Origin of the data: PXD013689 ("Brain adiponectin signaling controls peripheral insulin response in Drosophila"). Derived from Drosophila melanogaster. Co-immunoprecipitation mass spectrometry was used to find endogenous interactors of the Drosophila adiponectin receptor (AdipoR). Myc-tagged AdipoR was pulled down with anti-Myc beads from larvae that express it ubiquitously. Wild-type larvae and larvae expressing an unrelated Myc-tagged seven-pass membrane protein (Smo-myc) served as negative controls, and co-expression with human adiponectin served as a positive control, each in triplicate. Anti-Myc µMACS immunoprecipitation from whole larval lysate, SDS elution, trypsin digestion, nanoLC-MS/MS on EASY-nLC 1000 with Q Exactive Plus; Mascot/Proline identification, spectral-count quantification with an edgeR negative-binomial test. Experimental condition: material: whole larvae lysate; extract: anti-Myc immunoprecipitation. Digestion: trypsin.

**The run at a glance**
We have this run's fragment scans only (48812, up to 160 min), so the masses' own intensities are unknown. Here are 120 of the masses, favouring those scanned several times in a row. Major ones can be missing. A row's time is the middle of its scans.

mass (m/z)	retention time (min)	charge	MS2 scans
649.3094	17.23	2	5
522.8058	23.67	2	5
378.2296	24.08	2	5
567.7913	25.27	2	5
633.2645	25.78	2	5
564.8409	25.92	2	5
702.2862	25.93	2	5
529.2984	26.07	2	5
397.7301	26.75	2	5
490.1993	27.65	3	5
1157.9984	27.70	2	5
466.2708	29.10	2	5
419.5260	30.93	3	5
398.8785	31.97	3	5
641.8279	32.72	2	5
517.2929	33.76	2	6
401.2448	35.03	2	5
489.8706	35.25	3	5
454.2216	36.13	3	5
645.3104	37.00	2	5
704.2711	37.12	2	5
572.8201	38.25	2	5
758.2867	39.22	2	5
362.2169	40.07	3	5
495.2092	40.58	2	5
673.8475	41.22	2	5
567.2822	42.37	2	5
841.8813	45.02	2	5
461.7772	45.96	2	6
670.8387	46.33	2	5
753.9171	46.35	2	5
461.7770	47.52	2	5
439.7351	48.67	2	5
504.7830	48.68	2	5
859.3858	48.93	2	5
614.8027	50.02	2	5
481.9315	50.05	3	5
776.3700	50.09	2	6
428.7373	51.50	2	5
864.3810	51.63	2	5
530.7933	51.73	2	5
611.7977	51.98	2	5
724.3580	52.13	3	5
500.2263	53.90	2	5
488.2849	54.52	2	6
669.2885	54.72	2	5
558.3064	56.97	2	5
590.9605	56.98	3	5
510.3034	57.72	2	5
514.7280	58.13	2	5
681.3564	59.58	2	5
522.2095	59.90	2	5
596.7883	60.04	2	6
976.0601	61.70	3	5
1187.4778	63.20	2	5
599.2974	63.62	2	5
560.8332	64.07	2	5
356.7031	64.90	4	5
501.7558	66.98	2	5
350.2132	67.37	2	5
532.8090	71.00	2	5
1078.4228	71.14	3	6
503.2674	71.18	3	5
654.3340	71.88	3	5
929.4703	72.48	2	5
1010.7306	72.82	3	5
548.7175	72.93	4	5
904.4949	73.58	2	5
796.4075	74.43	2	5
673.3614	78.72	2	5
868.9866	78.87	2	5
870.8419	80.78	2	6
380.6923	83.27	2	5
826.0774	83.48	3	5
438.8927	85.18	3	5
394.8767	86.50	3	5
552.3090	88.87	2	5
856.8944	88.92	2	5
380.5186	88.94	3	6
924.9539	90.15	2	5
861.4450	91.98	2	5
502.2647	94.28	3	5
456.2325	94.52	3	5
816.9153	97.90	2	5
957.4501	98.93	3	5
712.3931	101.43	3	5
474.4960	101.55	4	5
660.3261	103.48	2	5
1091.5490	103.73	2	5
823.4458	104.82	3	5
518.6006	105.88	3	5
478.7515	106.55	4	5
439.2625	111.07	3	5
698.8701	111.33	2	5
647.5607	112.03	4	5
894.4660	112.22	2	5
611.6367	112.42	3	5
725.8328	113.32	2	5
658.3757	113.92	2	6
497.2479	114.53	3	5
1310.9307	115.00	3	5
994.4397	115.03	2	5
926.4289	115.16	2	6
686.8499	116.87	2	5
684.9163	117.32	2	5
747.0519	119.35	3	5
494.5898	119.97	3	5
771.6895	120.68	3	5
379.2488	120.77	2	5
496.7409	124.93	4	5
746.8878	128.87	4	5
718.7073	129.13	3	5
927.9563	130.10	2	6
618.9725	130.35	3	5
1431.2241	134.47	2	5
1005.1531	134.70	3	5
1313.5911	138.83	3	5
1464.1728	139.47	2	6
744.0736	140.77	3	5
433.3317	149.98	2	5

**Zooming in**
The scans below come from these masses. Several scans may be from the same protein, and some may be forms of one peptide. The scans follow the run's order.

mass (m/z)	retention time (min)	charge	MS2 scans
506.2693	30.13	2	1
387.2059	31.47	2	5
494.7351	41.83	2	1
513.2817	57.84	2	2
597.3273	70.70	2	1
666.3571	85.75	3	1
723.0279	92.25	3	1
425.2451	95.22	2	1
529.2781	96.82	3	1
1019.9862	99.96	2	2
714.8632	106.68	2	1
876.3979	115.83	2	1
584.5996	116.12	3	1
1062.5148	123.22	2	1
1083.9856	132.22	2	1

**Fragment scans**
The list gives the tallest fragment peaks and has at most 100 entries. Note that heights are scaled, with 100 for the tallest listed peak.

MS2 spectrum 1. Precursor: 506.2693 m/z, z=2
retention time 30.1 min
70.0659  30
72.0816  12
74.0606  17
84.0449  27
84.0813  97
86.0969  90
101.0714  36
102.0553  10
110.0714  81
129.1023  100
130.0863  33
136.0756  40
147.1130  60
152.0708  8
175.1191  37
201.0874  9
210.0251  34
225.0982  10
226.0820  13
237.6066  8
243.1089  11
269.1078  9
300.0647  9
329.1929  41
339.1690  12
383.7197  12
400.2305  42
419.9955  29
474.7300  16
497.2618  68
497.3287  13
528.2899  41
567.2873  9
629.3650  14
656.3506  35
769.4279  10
Peptide call: QNLQQAPGR 0.99
Ion assignments: 70.0659 P immonium; 84.0449 Q-NH3 immonium; 86.0969 L/I immonium; 101.0714 a1; 175.1191 y1; 225.0982 b2-H2O; 226.0820 b2-NH3; 243.1089 b2; 329.1929 y3; 339.1690 b3-NH3; 400.2305 y4; 497.2618 prec-H2O++; 528.2899 y5; 656.3506 y6; 769.4279 y7

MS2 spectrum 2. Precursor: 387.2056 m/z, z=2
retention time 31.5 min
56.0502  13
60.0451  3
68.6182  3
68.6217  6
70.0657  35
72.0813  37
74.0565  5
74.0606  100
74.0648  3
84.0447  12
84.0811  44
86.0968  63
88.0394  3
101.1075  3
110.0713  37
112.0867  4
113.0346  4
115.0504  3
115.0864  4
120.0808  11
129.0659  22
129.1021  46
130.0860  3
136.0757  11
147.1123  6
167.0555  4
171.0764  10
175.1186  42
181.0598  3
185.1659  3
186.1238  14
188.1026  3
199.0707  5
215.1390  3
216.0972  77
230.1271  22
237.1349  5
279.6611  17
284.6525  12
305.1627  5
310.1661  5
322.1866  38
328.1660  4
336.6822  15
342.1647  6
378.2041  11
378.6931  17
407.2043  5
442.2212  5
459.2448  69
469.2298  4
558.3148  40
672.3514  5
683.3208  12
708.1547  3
Peptide call: unassigned

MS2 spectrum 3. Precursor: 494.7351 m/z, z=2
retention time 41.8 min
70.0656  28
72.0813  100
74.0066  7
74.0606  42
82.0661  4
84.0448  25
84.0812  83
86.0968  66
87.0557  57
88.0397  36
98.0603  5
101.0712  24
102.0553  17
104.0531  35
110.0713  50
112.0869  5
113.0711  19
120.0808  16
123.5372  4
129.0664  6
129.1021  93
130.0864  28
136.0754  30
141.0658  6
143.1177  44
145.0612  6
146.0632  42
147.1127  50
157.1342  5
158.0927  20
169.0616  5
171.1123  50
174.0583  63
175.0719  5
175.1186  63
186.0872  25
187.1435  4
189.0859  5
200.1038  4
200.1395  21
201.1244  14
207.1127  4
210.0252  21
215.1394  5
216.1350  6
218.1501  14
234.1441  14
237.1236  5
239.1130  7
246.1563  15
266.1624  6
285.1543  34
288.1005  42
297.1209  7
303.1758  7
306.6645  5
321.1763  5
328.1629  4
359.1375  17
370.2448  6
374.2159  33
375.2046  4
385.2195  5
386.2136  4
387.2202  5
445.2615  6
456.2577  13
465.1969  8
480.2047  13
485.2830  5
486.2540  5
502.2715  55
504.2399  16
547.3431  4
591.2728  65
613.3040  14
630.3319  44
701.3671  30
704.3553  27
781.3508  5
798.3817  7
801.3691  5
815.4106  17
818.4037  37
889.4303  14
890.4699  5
Peptide call: [Acetyl]-MNAQQAQR 0.99
Ion assignments: 84.0448 Q-NH3 immonium; 87.0557 N immonium; 101.0712 Q immonium; 104.0531 M immonium; 112.0869 R-NH3 immonium; 146.0632 a1; 158.0927 y1-NH3; 174.0583 b1; 175.1186 y1; 288.1005 b2; 303.1758 y2; 328.1629 internal-AQQ; 359.1375 b3; 374.2159 y3; 502.2715 y4; 613.3040 y5-NH3; 630.3319 y5; 701.3671 y6; 798.3817 y7-NH3; 815.4106 y7
Probable co-eluting peptide: VANLSEEAR [z=2] - 171.1123 b2; 246.1563 y2; 285.1543 b3; 504.2399 y4; 591.2728 y5; 704.3553 y6; 818.4037 y7; 889.4303 y8

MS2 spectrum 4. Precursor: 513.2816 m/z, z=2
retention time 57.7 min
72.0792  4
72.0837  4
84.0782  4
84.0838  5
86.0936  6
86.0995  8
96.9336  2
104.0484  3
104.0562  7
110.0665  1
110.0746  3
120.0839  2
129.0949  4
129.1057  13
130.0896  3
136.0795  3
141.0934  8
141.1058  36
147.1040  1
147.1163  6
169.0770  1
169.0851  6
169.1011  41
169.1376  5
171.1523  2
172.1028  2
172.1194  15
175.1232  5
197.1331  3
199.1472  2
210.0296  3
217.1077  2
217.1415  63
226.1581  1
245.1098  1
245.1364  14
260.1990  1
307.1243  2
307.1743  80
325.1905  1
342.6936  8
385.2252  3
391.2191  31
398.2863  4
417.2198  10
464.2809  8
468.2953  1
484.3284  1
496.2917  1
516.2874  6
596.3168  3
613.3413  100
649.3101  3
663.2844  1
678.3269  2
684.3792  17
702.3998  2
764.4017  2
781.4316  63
Peptide call: MLPAPVQNR 0.99
Ion assignments: 72.0792 V immonium; 307.1743 y5++; 342.6936 y6++; 391.2191 y7++; 417.2198 y3; 516.2874 y4; 596.3168 y5-NH3; 613.3413 y5; 684.3792 y6; 764.4017 y7-NH3; 781.4316 y7

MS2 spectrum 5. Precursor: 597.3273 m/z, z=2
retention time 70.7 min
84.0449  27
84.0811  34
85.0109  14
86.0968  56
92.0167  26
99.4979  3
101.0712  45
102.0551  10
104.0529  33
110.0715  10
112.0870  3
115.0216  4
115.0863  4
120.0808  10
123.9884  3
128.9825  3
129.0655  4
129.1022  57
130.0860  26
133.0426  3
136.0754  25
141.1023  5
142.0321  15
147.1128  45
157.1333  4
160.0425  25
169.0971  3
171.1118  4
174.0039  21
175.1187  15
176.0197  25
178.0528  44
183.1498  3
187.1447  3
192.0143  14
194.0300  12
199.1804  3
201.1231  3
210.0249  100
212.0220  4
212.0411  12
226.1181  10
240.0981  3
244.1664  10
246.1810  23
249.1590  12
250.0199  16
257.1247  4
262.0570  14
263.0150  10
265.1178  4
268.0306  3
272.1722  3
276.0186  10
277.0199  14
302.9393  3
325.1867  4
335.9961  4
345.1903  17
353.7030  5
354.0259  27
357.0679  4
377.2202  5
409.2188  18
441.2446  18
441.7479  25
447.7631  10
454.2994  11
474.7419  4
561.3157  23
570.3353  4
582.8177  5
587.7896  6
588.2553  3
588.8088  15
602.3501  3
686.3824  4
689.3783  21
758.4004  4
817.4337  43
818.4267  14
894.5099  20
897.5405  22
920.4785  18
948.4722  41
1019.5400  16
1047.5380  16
Peptide call: RQYLQQMVK 0.95
Ion assignments: 84.0449 Q-NH3 immonium; 84.0811 K-NH3 immonium; 86.0968 L/I immonium; 101.0712 Q immonium; 104.0529 M immonium; 112.0870 R-NH3 immonium; 129.1022 y1-H2O; 130.0860 y1-NH3; 136.0754 Y immonium; 147.1128 y1; 246.1810 y2; 345.1903 b5++; 377.2202 y3; 409.2188 b6++; 474.7419 b7++; 561.3157 b4; 588.8088 prec-NH3++; 689.3783 b5; 817.4337 b6; 920.4785 a7; 948.4722 b7; 1019.5400 a8; 1047.5380 b8

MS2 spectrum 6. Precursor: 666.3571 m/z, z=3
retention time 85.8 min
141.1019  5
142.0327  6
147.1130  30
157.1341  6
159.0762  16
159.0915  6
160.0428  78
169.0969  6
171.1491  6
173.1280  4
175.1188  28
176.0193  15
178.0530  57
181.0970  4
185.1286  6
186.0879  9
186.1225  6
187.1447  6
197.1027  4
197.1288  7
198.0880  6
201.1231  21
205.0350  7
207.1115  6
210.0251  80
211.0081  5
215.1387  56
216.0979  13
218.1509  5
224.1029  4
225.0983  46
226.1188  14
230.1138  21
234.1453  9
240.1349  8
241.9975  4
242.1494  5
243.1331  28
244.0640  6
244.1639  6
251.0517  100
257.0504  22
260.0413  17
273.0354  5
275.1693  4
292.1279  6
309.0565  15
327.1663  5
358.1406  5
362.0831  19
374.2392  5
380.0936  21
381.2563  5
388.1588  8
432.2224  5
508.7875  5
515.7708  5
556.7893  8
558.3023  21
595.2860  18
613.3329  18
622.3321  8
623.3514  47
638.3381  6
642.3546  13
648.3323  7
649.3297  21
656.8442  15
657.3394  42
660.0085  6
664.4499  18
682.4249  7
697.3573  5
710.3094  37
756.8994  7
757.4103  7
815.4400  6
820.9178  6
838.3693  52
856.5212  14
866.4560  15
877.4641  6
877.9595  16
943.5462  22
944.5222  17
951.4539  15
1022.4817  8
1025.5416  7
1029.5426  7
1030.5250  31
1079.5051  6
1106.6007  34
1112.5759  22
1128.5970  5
Peptide call: EIIEGKVDPAEEKPQWK picked at isotope +1 0.45
Ion assignments: 147.1130 y1; 159.0915 W immonium; 215.1387 a2; 243.1331 b2; 556.7893 y9++; 558.3023 y4; 660.0085 prec-H2O+++; 815.4400 y6; 820.9178 y14++; 866.4560 b8-H2O; 877.4641 y15++; 877.9595 y15++ isotope; 1112.5759 y9

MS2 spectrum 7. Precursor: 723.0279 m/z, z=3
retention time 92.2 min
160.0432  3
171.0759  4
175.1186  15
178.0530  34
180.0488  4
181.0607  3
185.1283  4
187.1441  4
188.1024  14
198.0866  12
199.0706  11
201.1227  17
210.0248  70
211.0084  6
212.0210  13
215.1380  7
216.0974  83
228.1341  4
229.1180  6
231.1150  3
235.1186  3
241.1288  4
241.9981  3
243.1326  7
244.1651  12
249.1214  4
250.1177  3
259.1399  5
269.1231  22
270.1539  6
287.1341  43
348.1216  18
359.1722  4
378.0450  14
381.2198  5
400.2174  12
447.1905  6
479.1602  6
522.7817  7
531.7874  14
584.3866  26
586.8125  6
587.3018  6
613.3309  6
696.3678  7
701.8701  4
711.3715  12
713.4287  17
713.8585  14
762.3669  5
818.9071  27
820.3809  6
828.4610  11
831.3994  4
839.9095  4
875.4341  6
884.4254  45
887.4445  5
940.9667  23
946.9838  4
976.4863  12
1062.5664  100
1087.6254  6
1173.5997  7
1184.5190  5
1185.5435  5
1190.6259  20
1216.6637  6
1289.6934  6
Peptide call: NTAIMSEMVQPHDEPAIRK 0.99
Ion assignments: 185.1283 internal-AI; 188.1024 a2; 198.0866 b2-H2O; 199.0706 b2-NH3; 216.0974 b2; 228.1341 internal-VQ; 231.1150 internal-MV; 235.1186 internal-PH; 259.1399 a3; 269.1231 b3-H2O; 287.1341 b3; 348.1216 internal-MSE; 359.1722 internal-MVQ; 400.2174 b4; 447.1905 internal-SEMV; 479.1602 internal-MSEM; 522.7817 y9-H2O++; 531.7874 y9++; 584.3866 y5; 586.8125 y10-H2O++; 587.3018 y10-NH3++; 701.8701 y12-H2O++; 713.4287 y6; 818.9071 y14++; 828.4610 y7; 884.4254 y15++; 940.9667 y16++; 976.4863 y17++; 1062.5664 y9; 1173.5997 y10-NH3; 1190.6259 y10; 1289.6934 y11

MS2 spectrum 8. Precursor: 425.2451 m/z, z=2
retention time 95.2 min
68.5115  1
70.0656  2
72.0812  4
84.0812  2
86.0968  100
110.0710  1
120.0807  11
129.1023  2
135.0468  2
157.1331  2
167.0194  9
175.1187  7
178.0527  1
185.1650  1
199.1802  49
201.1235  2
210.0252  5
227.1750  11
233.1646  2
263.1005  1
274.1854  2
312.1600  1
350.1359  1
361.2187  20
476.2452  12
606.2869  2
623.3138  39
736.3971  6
Peptide call: LLFDSVR 0.99
Ion assignments: 72.0812 V immonium; 86.0968 L/I immonium; 120.0807 F immonium; 175.1187 y1; 199.1802 a2; 227.1750 b2; 263.1005 internal-FD; 274.1854 y2; 312.1600 y5++; 350.1359 internal-FDS; 361.2187 y3; 476.2452 y4; 606.2869 y5-NH3; 623.3138 y5; 736.3971 y6

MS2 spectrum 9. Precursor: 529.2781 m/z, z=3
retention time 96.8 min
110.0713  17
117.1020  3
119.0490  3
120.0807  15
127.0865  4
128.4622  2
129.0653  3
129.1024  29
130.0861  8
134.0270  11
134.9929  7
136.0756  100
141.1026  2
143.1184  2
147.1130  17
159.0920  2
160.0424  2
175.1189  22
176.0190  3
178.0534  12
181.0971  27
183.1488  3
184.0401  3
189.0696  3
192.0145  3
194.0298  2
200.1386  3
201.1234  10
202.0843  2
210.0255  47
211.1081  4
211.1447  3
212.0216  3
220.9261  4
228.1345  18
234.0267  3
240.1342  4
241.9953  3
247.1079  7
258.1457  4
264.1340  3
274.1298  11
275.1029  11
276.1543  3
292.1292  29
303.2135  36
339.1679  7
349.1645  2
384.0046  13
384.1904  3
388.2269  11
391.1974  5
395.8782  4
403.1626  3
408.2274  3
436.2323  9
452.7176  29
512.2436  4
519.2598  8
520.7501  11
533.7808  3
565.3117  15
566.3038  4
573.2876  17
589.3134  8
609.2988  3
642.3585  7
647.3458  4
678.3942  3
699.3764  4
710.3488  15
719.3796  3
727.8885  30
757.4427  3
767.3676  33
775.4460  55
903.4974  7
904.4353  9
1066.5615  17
Peptide call: YQVQYQPLFDKR picked at isotope +1 0.99
Ion assignments: 120.0807 F immonium; 136.0756 Y immonium; 175.1189 y1; 183.1488 internal-PL-CO; 200.1386 internal-QV-CO; 211.1447 internal-PL; 228.1345 internal-QV; 264.1340 a2; 275.1029 b2-NH3; 292.1292 b2; 303.2135 y2; 388.2269 y6++; 391.1974 b3; 519.2598 b4; 533.7808 y8++; 565.3117 y4; 647.3458 y10++; 678.3942 y5; 757.4427 y6-H2O; 775.4460 y6; 903.4974 y7; 1066.5615 y8

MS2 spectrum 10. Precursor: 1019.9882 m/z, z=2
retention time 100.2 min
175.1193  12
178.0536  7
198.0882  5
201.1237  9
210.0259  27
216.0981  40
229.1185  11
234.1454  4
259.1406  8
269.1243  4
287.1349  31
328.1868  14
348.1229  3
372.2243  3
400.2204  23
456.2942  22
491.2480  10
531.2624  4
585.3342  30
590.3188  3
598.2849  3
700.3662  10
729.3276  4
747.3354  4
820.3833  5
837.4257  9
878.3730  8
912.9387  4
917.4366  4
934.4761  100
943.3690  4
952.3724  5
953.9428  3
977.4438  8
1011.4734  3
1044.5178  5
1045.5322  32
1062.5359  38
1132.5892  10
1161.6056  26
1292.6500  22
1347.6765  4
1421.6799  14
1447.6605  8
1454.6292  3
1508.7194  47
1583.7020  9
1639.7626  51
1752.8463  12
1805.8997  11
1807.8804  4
Compared with scan 7, the neutral mass is about 128.10 Da lighter. Recurring here: that scan's b2, b3 and b4. Shifted by that mass: scan 7's y5 to 456.2942 (y4 here), y6 to 585.3342 (y5 here), y7 to 700.3662 (y6 here), y9 to 934.4761 (y8 here), y10 to 1062.5359 (y9 here).
Peptide call: NTAIMSEMVQPHDEPAIR 0.99
Ion assignments: 175.1193 y1; 198.0882 b2-H2O; 216.0981 b2; 259.1406 a3; 269.1243 b3-H2O; 287.1349 b3; 348.1229 internal-MSE; 372.2243 a4; 400.2204 b4; 456.2942 y4; 531.2624 b5; 585.3342 y5; 700.3662 y6; 729.3276 b7-H2O; 747.3354 b7; 820.3833 y14++; 837.4257 y7; 878.3730 b8; 934.4761 y8; 977.4438 b9; 1011.4734 prec-NH3++; 1044.5178 y9-H2O; 1062.5359 y9; 1161.6056 y10; 1292.6500 y11; 1421.6799 y12; 1454.6292 b13; 1508.7194 y13; 1639.7626 y14; 1752.8463 y15

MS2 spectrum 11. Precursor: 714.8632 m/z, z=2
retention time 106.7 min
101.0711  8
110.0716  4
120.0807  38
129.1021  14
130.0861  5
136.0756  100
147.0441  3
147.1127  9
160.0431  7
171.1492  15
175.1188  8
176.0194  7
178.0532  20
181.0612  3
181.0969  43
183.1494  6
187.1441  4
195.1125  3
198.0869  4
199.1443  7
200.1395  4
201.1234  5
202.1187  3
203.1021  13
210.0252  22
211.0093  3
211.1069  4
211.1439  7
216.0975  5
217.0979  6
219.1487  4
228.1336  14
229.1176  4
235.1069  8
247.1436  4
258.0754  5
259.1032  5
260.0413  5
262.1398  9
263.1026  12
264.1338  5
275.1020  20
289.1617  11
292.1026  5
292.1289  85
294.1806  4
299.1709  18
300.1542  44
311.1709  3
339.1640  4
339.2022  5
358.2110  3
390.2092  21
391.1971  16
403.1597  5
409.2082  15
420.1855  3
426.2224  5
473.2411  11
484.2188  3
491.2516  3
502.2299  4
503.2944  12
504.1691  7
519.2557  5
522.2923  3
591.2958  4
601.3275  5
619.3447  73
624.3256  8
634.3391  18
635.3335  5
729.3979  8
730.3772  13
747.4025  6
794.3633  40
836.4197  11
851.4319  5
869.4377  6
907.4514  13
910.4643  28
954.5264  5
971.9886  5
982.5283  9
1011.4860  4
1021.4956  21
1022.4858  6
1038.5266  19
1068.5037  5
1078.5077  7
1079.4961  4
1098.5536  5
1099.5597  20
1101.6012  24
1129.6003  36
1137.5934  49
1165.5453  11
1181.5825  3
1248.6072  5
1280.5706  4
Peptide call: YQVQYQPLFDK 0.99
Ion assignments: 101.0711 Q immonium; 120.0807 F immonium; 129.1021 y1-H2O; 130.0861 y1-NH3; 136.0756 Y immonium; 147.1127 y1; 183.1494 internal-PL-CO; 200.1395 internal-QV-CO; 211.1439 internal-PL; 228.1336 internal-QV; 262.1398 y2; 264.1338 a2; 275.1020 b2-NH3; 292.1289 b2; 339.2022 internal-QPL; 358.2110 internal-PLF; 391.1971 b3; 409.2082 y3; 420.1855 internal-QYQ; 473.2411 internal-PLFD; 502.2299 b4-NH3; 519.2557 b4; 522.2923 y4; 619.3447 y5; 624.3256 y10-H2O++; 729.3979 y6-H2O; 730.3772 y6-NH3; 747.4025 y6; 910.4643 y7; 1021.4956 y8-NH3; 1038.5266 y8; 1137.5934 y9
Probable co-eluting peptide: FDSGNLC[Carbamidomethyl]MITGGR [z=2] - 175.1188 y1; 263.1026 b2; 289.1617 y3; 390.2092 y4; 503.2944 y5; 794.3633 y7; 907.4514 y8; 1078.5077 y10; 1165.5453 y11; 1280.5706 y12

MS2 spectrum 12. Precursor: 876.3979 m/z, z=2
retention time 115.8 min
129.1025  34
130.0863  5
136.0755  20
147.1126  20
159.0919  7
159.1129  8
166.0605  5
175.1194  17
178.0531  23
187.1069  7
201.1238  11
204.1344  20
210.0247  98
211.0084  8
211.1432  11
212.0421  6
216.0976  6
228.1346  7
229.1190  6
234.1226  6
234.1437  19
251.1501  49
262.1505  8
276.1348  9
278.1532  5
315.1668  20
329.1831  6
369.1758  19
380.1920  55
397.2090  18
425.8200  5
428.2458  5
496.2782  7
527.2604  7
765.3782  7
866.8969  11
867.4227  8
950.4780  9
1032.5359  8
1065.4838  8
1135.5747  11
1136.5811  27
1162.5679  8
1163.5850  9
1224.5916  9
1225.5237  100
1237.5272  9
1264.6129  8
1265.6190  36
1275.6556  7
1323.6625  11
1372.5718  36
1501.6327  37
Peptide call: LHEFPAFGMVQC[Carbamidomethyl]C[Carbamidomethyl]R 0.90
Ion assignments: 175.1194 y1; 251.1501 b2; 276.1348 internal-AFG; 380.1920 b3; 527.2604 b4; 1225.5237 y10; 1501.6327 y12

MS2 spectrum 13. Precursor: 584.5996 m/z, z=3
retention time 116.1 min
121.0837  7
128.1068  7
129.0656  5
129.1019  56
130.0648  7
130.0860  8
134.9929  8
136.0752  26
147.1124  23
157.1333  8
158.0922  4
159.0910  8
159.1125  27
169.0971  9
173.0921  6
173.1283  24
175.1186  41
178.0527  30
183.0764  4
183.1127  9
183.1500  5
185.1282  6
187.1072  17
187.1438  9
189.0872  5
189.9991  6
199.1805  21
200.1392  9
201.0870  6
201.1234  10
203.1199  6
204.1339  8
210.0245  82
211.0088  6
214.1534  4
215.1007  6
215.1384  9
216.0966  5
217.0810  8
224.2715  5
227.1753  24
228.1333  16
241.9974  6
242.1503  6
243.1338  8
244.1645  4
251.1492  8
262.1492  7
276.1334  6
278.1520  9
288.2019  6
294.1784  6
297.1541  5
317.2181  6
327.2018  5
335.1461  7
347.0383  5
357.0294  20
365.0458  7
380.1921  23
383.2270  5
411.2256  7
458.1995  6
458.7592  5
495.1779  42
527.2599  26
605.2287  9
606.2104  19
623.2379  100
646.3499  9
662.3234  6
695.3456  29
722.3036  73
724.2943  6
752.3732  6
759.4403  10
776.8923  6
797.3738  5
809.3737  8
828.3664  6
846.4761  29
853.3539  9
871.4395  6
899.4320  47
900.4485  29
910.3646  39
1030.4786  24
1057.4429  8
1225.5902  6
The same neutral mass as scan 12, at another charge and at about the same time. The peaks in common include scan 12's b2, b3, b4 and y1.
Peptide call: LHEFPAFGMVQC[Carbamidomethyl]C[Carbamidomethyl]R 0.99
Ion assignments: 158.0922 y1-NH3; 175.1186 y1; 251.1492 b2; 276.1334 internal-AFG; 335.1461 y2; 380.1921 b3; 458.1995 y11+++; 495.1779 y3; 527.2599 b4; 605.2287 y4-H2O; 606.2104 y4-NH3; 623.2379 y4; 695.3456 b6; 722.3036 y5; 853.3539 y6; 871.4395 a8; 899.4320 b8; 910.3646 y7; 1030.4786 b9; 1057.4429 y8

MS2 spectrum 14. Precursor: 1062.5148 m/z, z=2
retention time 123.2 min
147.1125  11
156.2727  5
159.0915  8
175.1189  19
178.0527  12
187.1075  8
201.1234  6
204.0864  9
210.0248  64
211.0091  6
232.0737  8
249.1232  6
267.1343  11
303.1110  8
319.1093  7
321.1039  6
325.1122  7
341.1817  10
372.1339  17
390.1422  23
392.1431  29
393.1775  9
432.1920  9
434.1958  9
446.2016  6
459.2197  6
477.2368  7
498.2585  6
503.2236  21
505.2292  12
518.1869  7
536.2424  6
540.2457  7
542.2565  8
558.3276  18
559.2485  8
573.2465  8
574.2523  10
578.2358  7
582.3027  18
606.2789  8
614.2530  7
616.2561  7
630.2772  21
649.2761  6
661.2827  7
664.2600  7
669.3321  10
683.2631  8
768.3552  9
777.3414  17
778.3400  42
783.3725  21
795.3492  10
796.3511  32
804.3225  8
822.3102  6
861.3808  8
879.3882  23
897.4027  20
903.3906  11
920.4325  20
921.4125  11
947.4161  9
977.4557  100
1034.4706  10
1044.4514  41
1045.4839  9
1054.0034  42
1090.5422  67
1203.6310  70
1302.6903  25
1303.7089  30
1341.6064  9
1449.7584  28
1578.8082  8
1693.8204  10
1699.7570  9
Peptide call: SGTGQDEFVIIGHNSPFYR 0.99
Ion assignments: 175.1189 y1; 392.1431 internal-DEF; 446.2016 internal-NSPF; 582.3027 y4; 669.3321 y5; 783.3725 y6; 804.3225 b8-H2O; 822.3102 b8; 903.3906 b9-H2O; 920.4325 y7; 977.4557 y8; 1034.4706 b10; 1054.0034 prec-NH3++; 1090.5422 y9; 1203.6310 y10; 1302.6903 y11; 1449.7584 y12; 1578.8082 y13; 1693.8204 y14

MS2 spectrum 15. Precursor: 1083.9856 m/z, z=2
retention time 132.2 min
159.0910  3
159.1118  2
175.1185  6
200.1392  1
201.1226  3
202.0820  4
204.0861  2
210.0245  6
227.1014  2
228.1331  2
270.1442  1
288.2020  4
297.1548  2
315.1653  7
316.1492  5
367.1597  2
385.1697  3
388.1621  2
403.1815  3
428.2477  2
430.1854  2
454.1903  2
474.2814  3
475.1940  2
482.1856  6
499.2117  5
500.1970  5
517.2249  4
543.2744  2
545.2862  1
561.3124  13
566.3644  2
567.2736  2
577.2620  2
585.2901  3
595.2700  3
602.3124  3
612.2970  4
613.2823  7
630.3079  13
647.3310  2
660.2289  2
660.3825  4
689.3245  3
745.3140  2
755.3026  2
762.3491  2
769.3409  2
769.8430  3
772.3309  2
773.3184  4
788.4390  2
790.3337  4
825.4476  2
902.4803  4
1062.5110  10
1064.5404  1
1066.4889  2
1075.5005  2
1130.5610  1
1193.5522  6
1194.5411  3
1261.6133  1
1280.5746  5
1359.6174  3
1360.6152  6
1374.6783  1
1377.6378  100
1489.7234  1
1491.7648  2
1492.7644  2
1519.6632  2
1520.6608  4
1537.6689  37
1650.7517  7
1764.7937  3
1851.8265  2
Peptide call: SDLSNLC[Carbamidomethyl]PSMC[Carbamidomethyl]NQVSWLR 0.99
Ion assignments: 159.0910 W immonium; 175.1185 y1; 200.1392 internal-NL-CO; 201.1226 internal-LS; 202.0820 internal-SN; 228.1331 internal-NL; 288.2020 y2; 297.1548 internal-LSN-H2O; 315.1653 internal-LSN; 316.1492 b3; 385.1697 b4-H2O; 388.1621 internal-NLC[Carbamidomethyl]; 403.1815 b4; 428.2477 internal-LSNL; 474.2814 y3; 475.1940 internal-SNLC[Carbamidomethyl]; 499.2117 b5-H2O; 500.1970 b5-NH3; 517.2249 b5; 561.3124 y4; 602.3124 a6; 612.2970 b6-H2O; 613.2823 b6-NH3; 630.3079 b6; 660.3825 y5; 689.3245 y11++; 769.3409 y12++; 769.8430 y12++ isotope; 772.3309 b7-H2O; 773.3184 b7-NH3; 788.4390 y6; 790.3337 b7; 902.4803 y7; 1062.5110 y8; 1193.5522 y9; 1280.5746 y10; 1359.6174 y11-H2O; 1360.6152 y11-NH3; 1377.6378 y11; 1519.6632 y12-H2O; 1537.6689 y12; 1650.7517 y13; 1764.7937 y14; 1851.8265 y15

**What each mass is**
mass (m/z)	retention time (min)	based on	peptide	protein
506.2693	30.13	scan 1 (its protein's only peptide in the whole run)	QNLQQAPGR	Chro (rests on one peptide)
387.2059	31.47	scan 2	unassigned	-
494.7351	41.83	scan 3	[Acetyl]-MNAQQAQR	Vha55
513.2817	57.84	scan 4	MLPAPVQNR	Nap1
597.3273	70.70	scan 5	RQYLQQMVK	Nap1
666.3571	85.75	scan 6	EIIEGKVDPAEEKPQWK picked at isotope +1 (only a guess)	Nap1, if the peptide is right
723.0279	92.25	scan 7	NTAIMSEMVQPHDEPAIRK	Nap1
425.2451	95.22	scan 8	LLFDSVR	GH20802p (Q9W3L4)
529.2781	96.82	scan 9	YQVQYQPLFDKR picked at isotope +1	Nap1
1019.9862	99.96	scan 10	NTAIMSEMVQPHDEPAIR	Nap1
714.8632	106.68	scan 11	YQVQYQPLFDK	Nap1
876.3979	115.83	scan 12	LHEFPAFGMVQC[Carbamidomethyl]C[Carbamidomethyl]R	GH20802p (Q9W3L4)
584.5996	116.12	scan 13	LHEFPAFGMVQC[Carbamidomethyl]C[Carbamidomethyl]R	GH20802p (Q9W3L4)
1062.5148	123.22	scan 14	SGTGQDEFVIIGHNSPFYR	GH20802p (Q9W3L4)
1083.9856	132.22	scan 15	SDLSNLC[Carbamidomethyl]PSMC[Carbamidomethyl]NQVSWLR	GH20802p (Q9W3L4)

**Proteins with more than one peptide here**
- Scans 4, 5, 7, 9, 10 and 11: 6 peptides of Nucleosome assembly protein NAP-1 (Nap1, Q24150). These scans cover residues 39-56, 85-96 and 156-174 of its 370 residues. Scan 6 may belong here too.
- Scans 8, 12, 13, 14 and 15: 4 peptides of GH20802p (Dmel\CG2233, Q9W3L4). These scans cover residues 45-51, 327-363 and 370-383 of its 414 residues.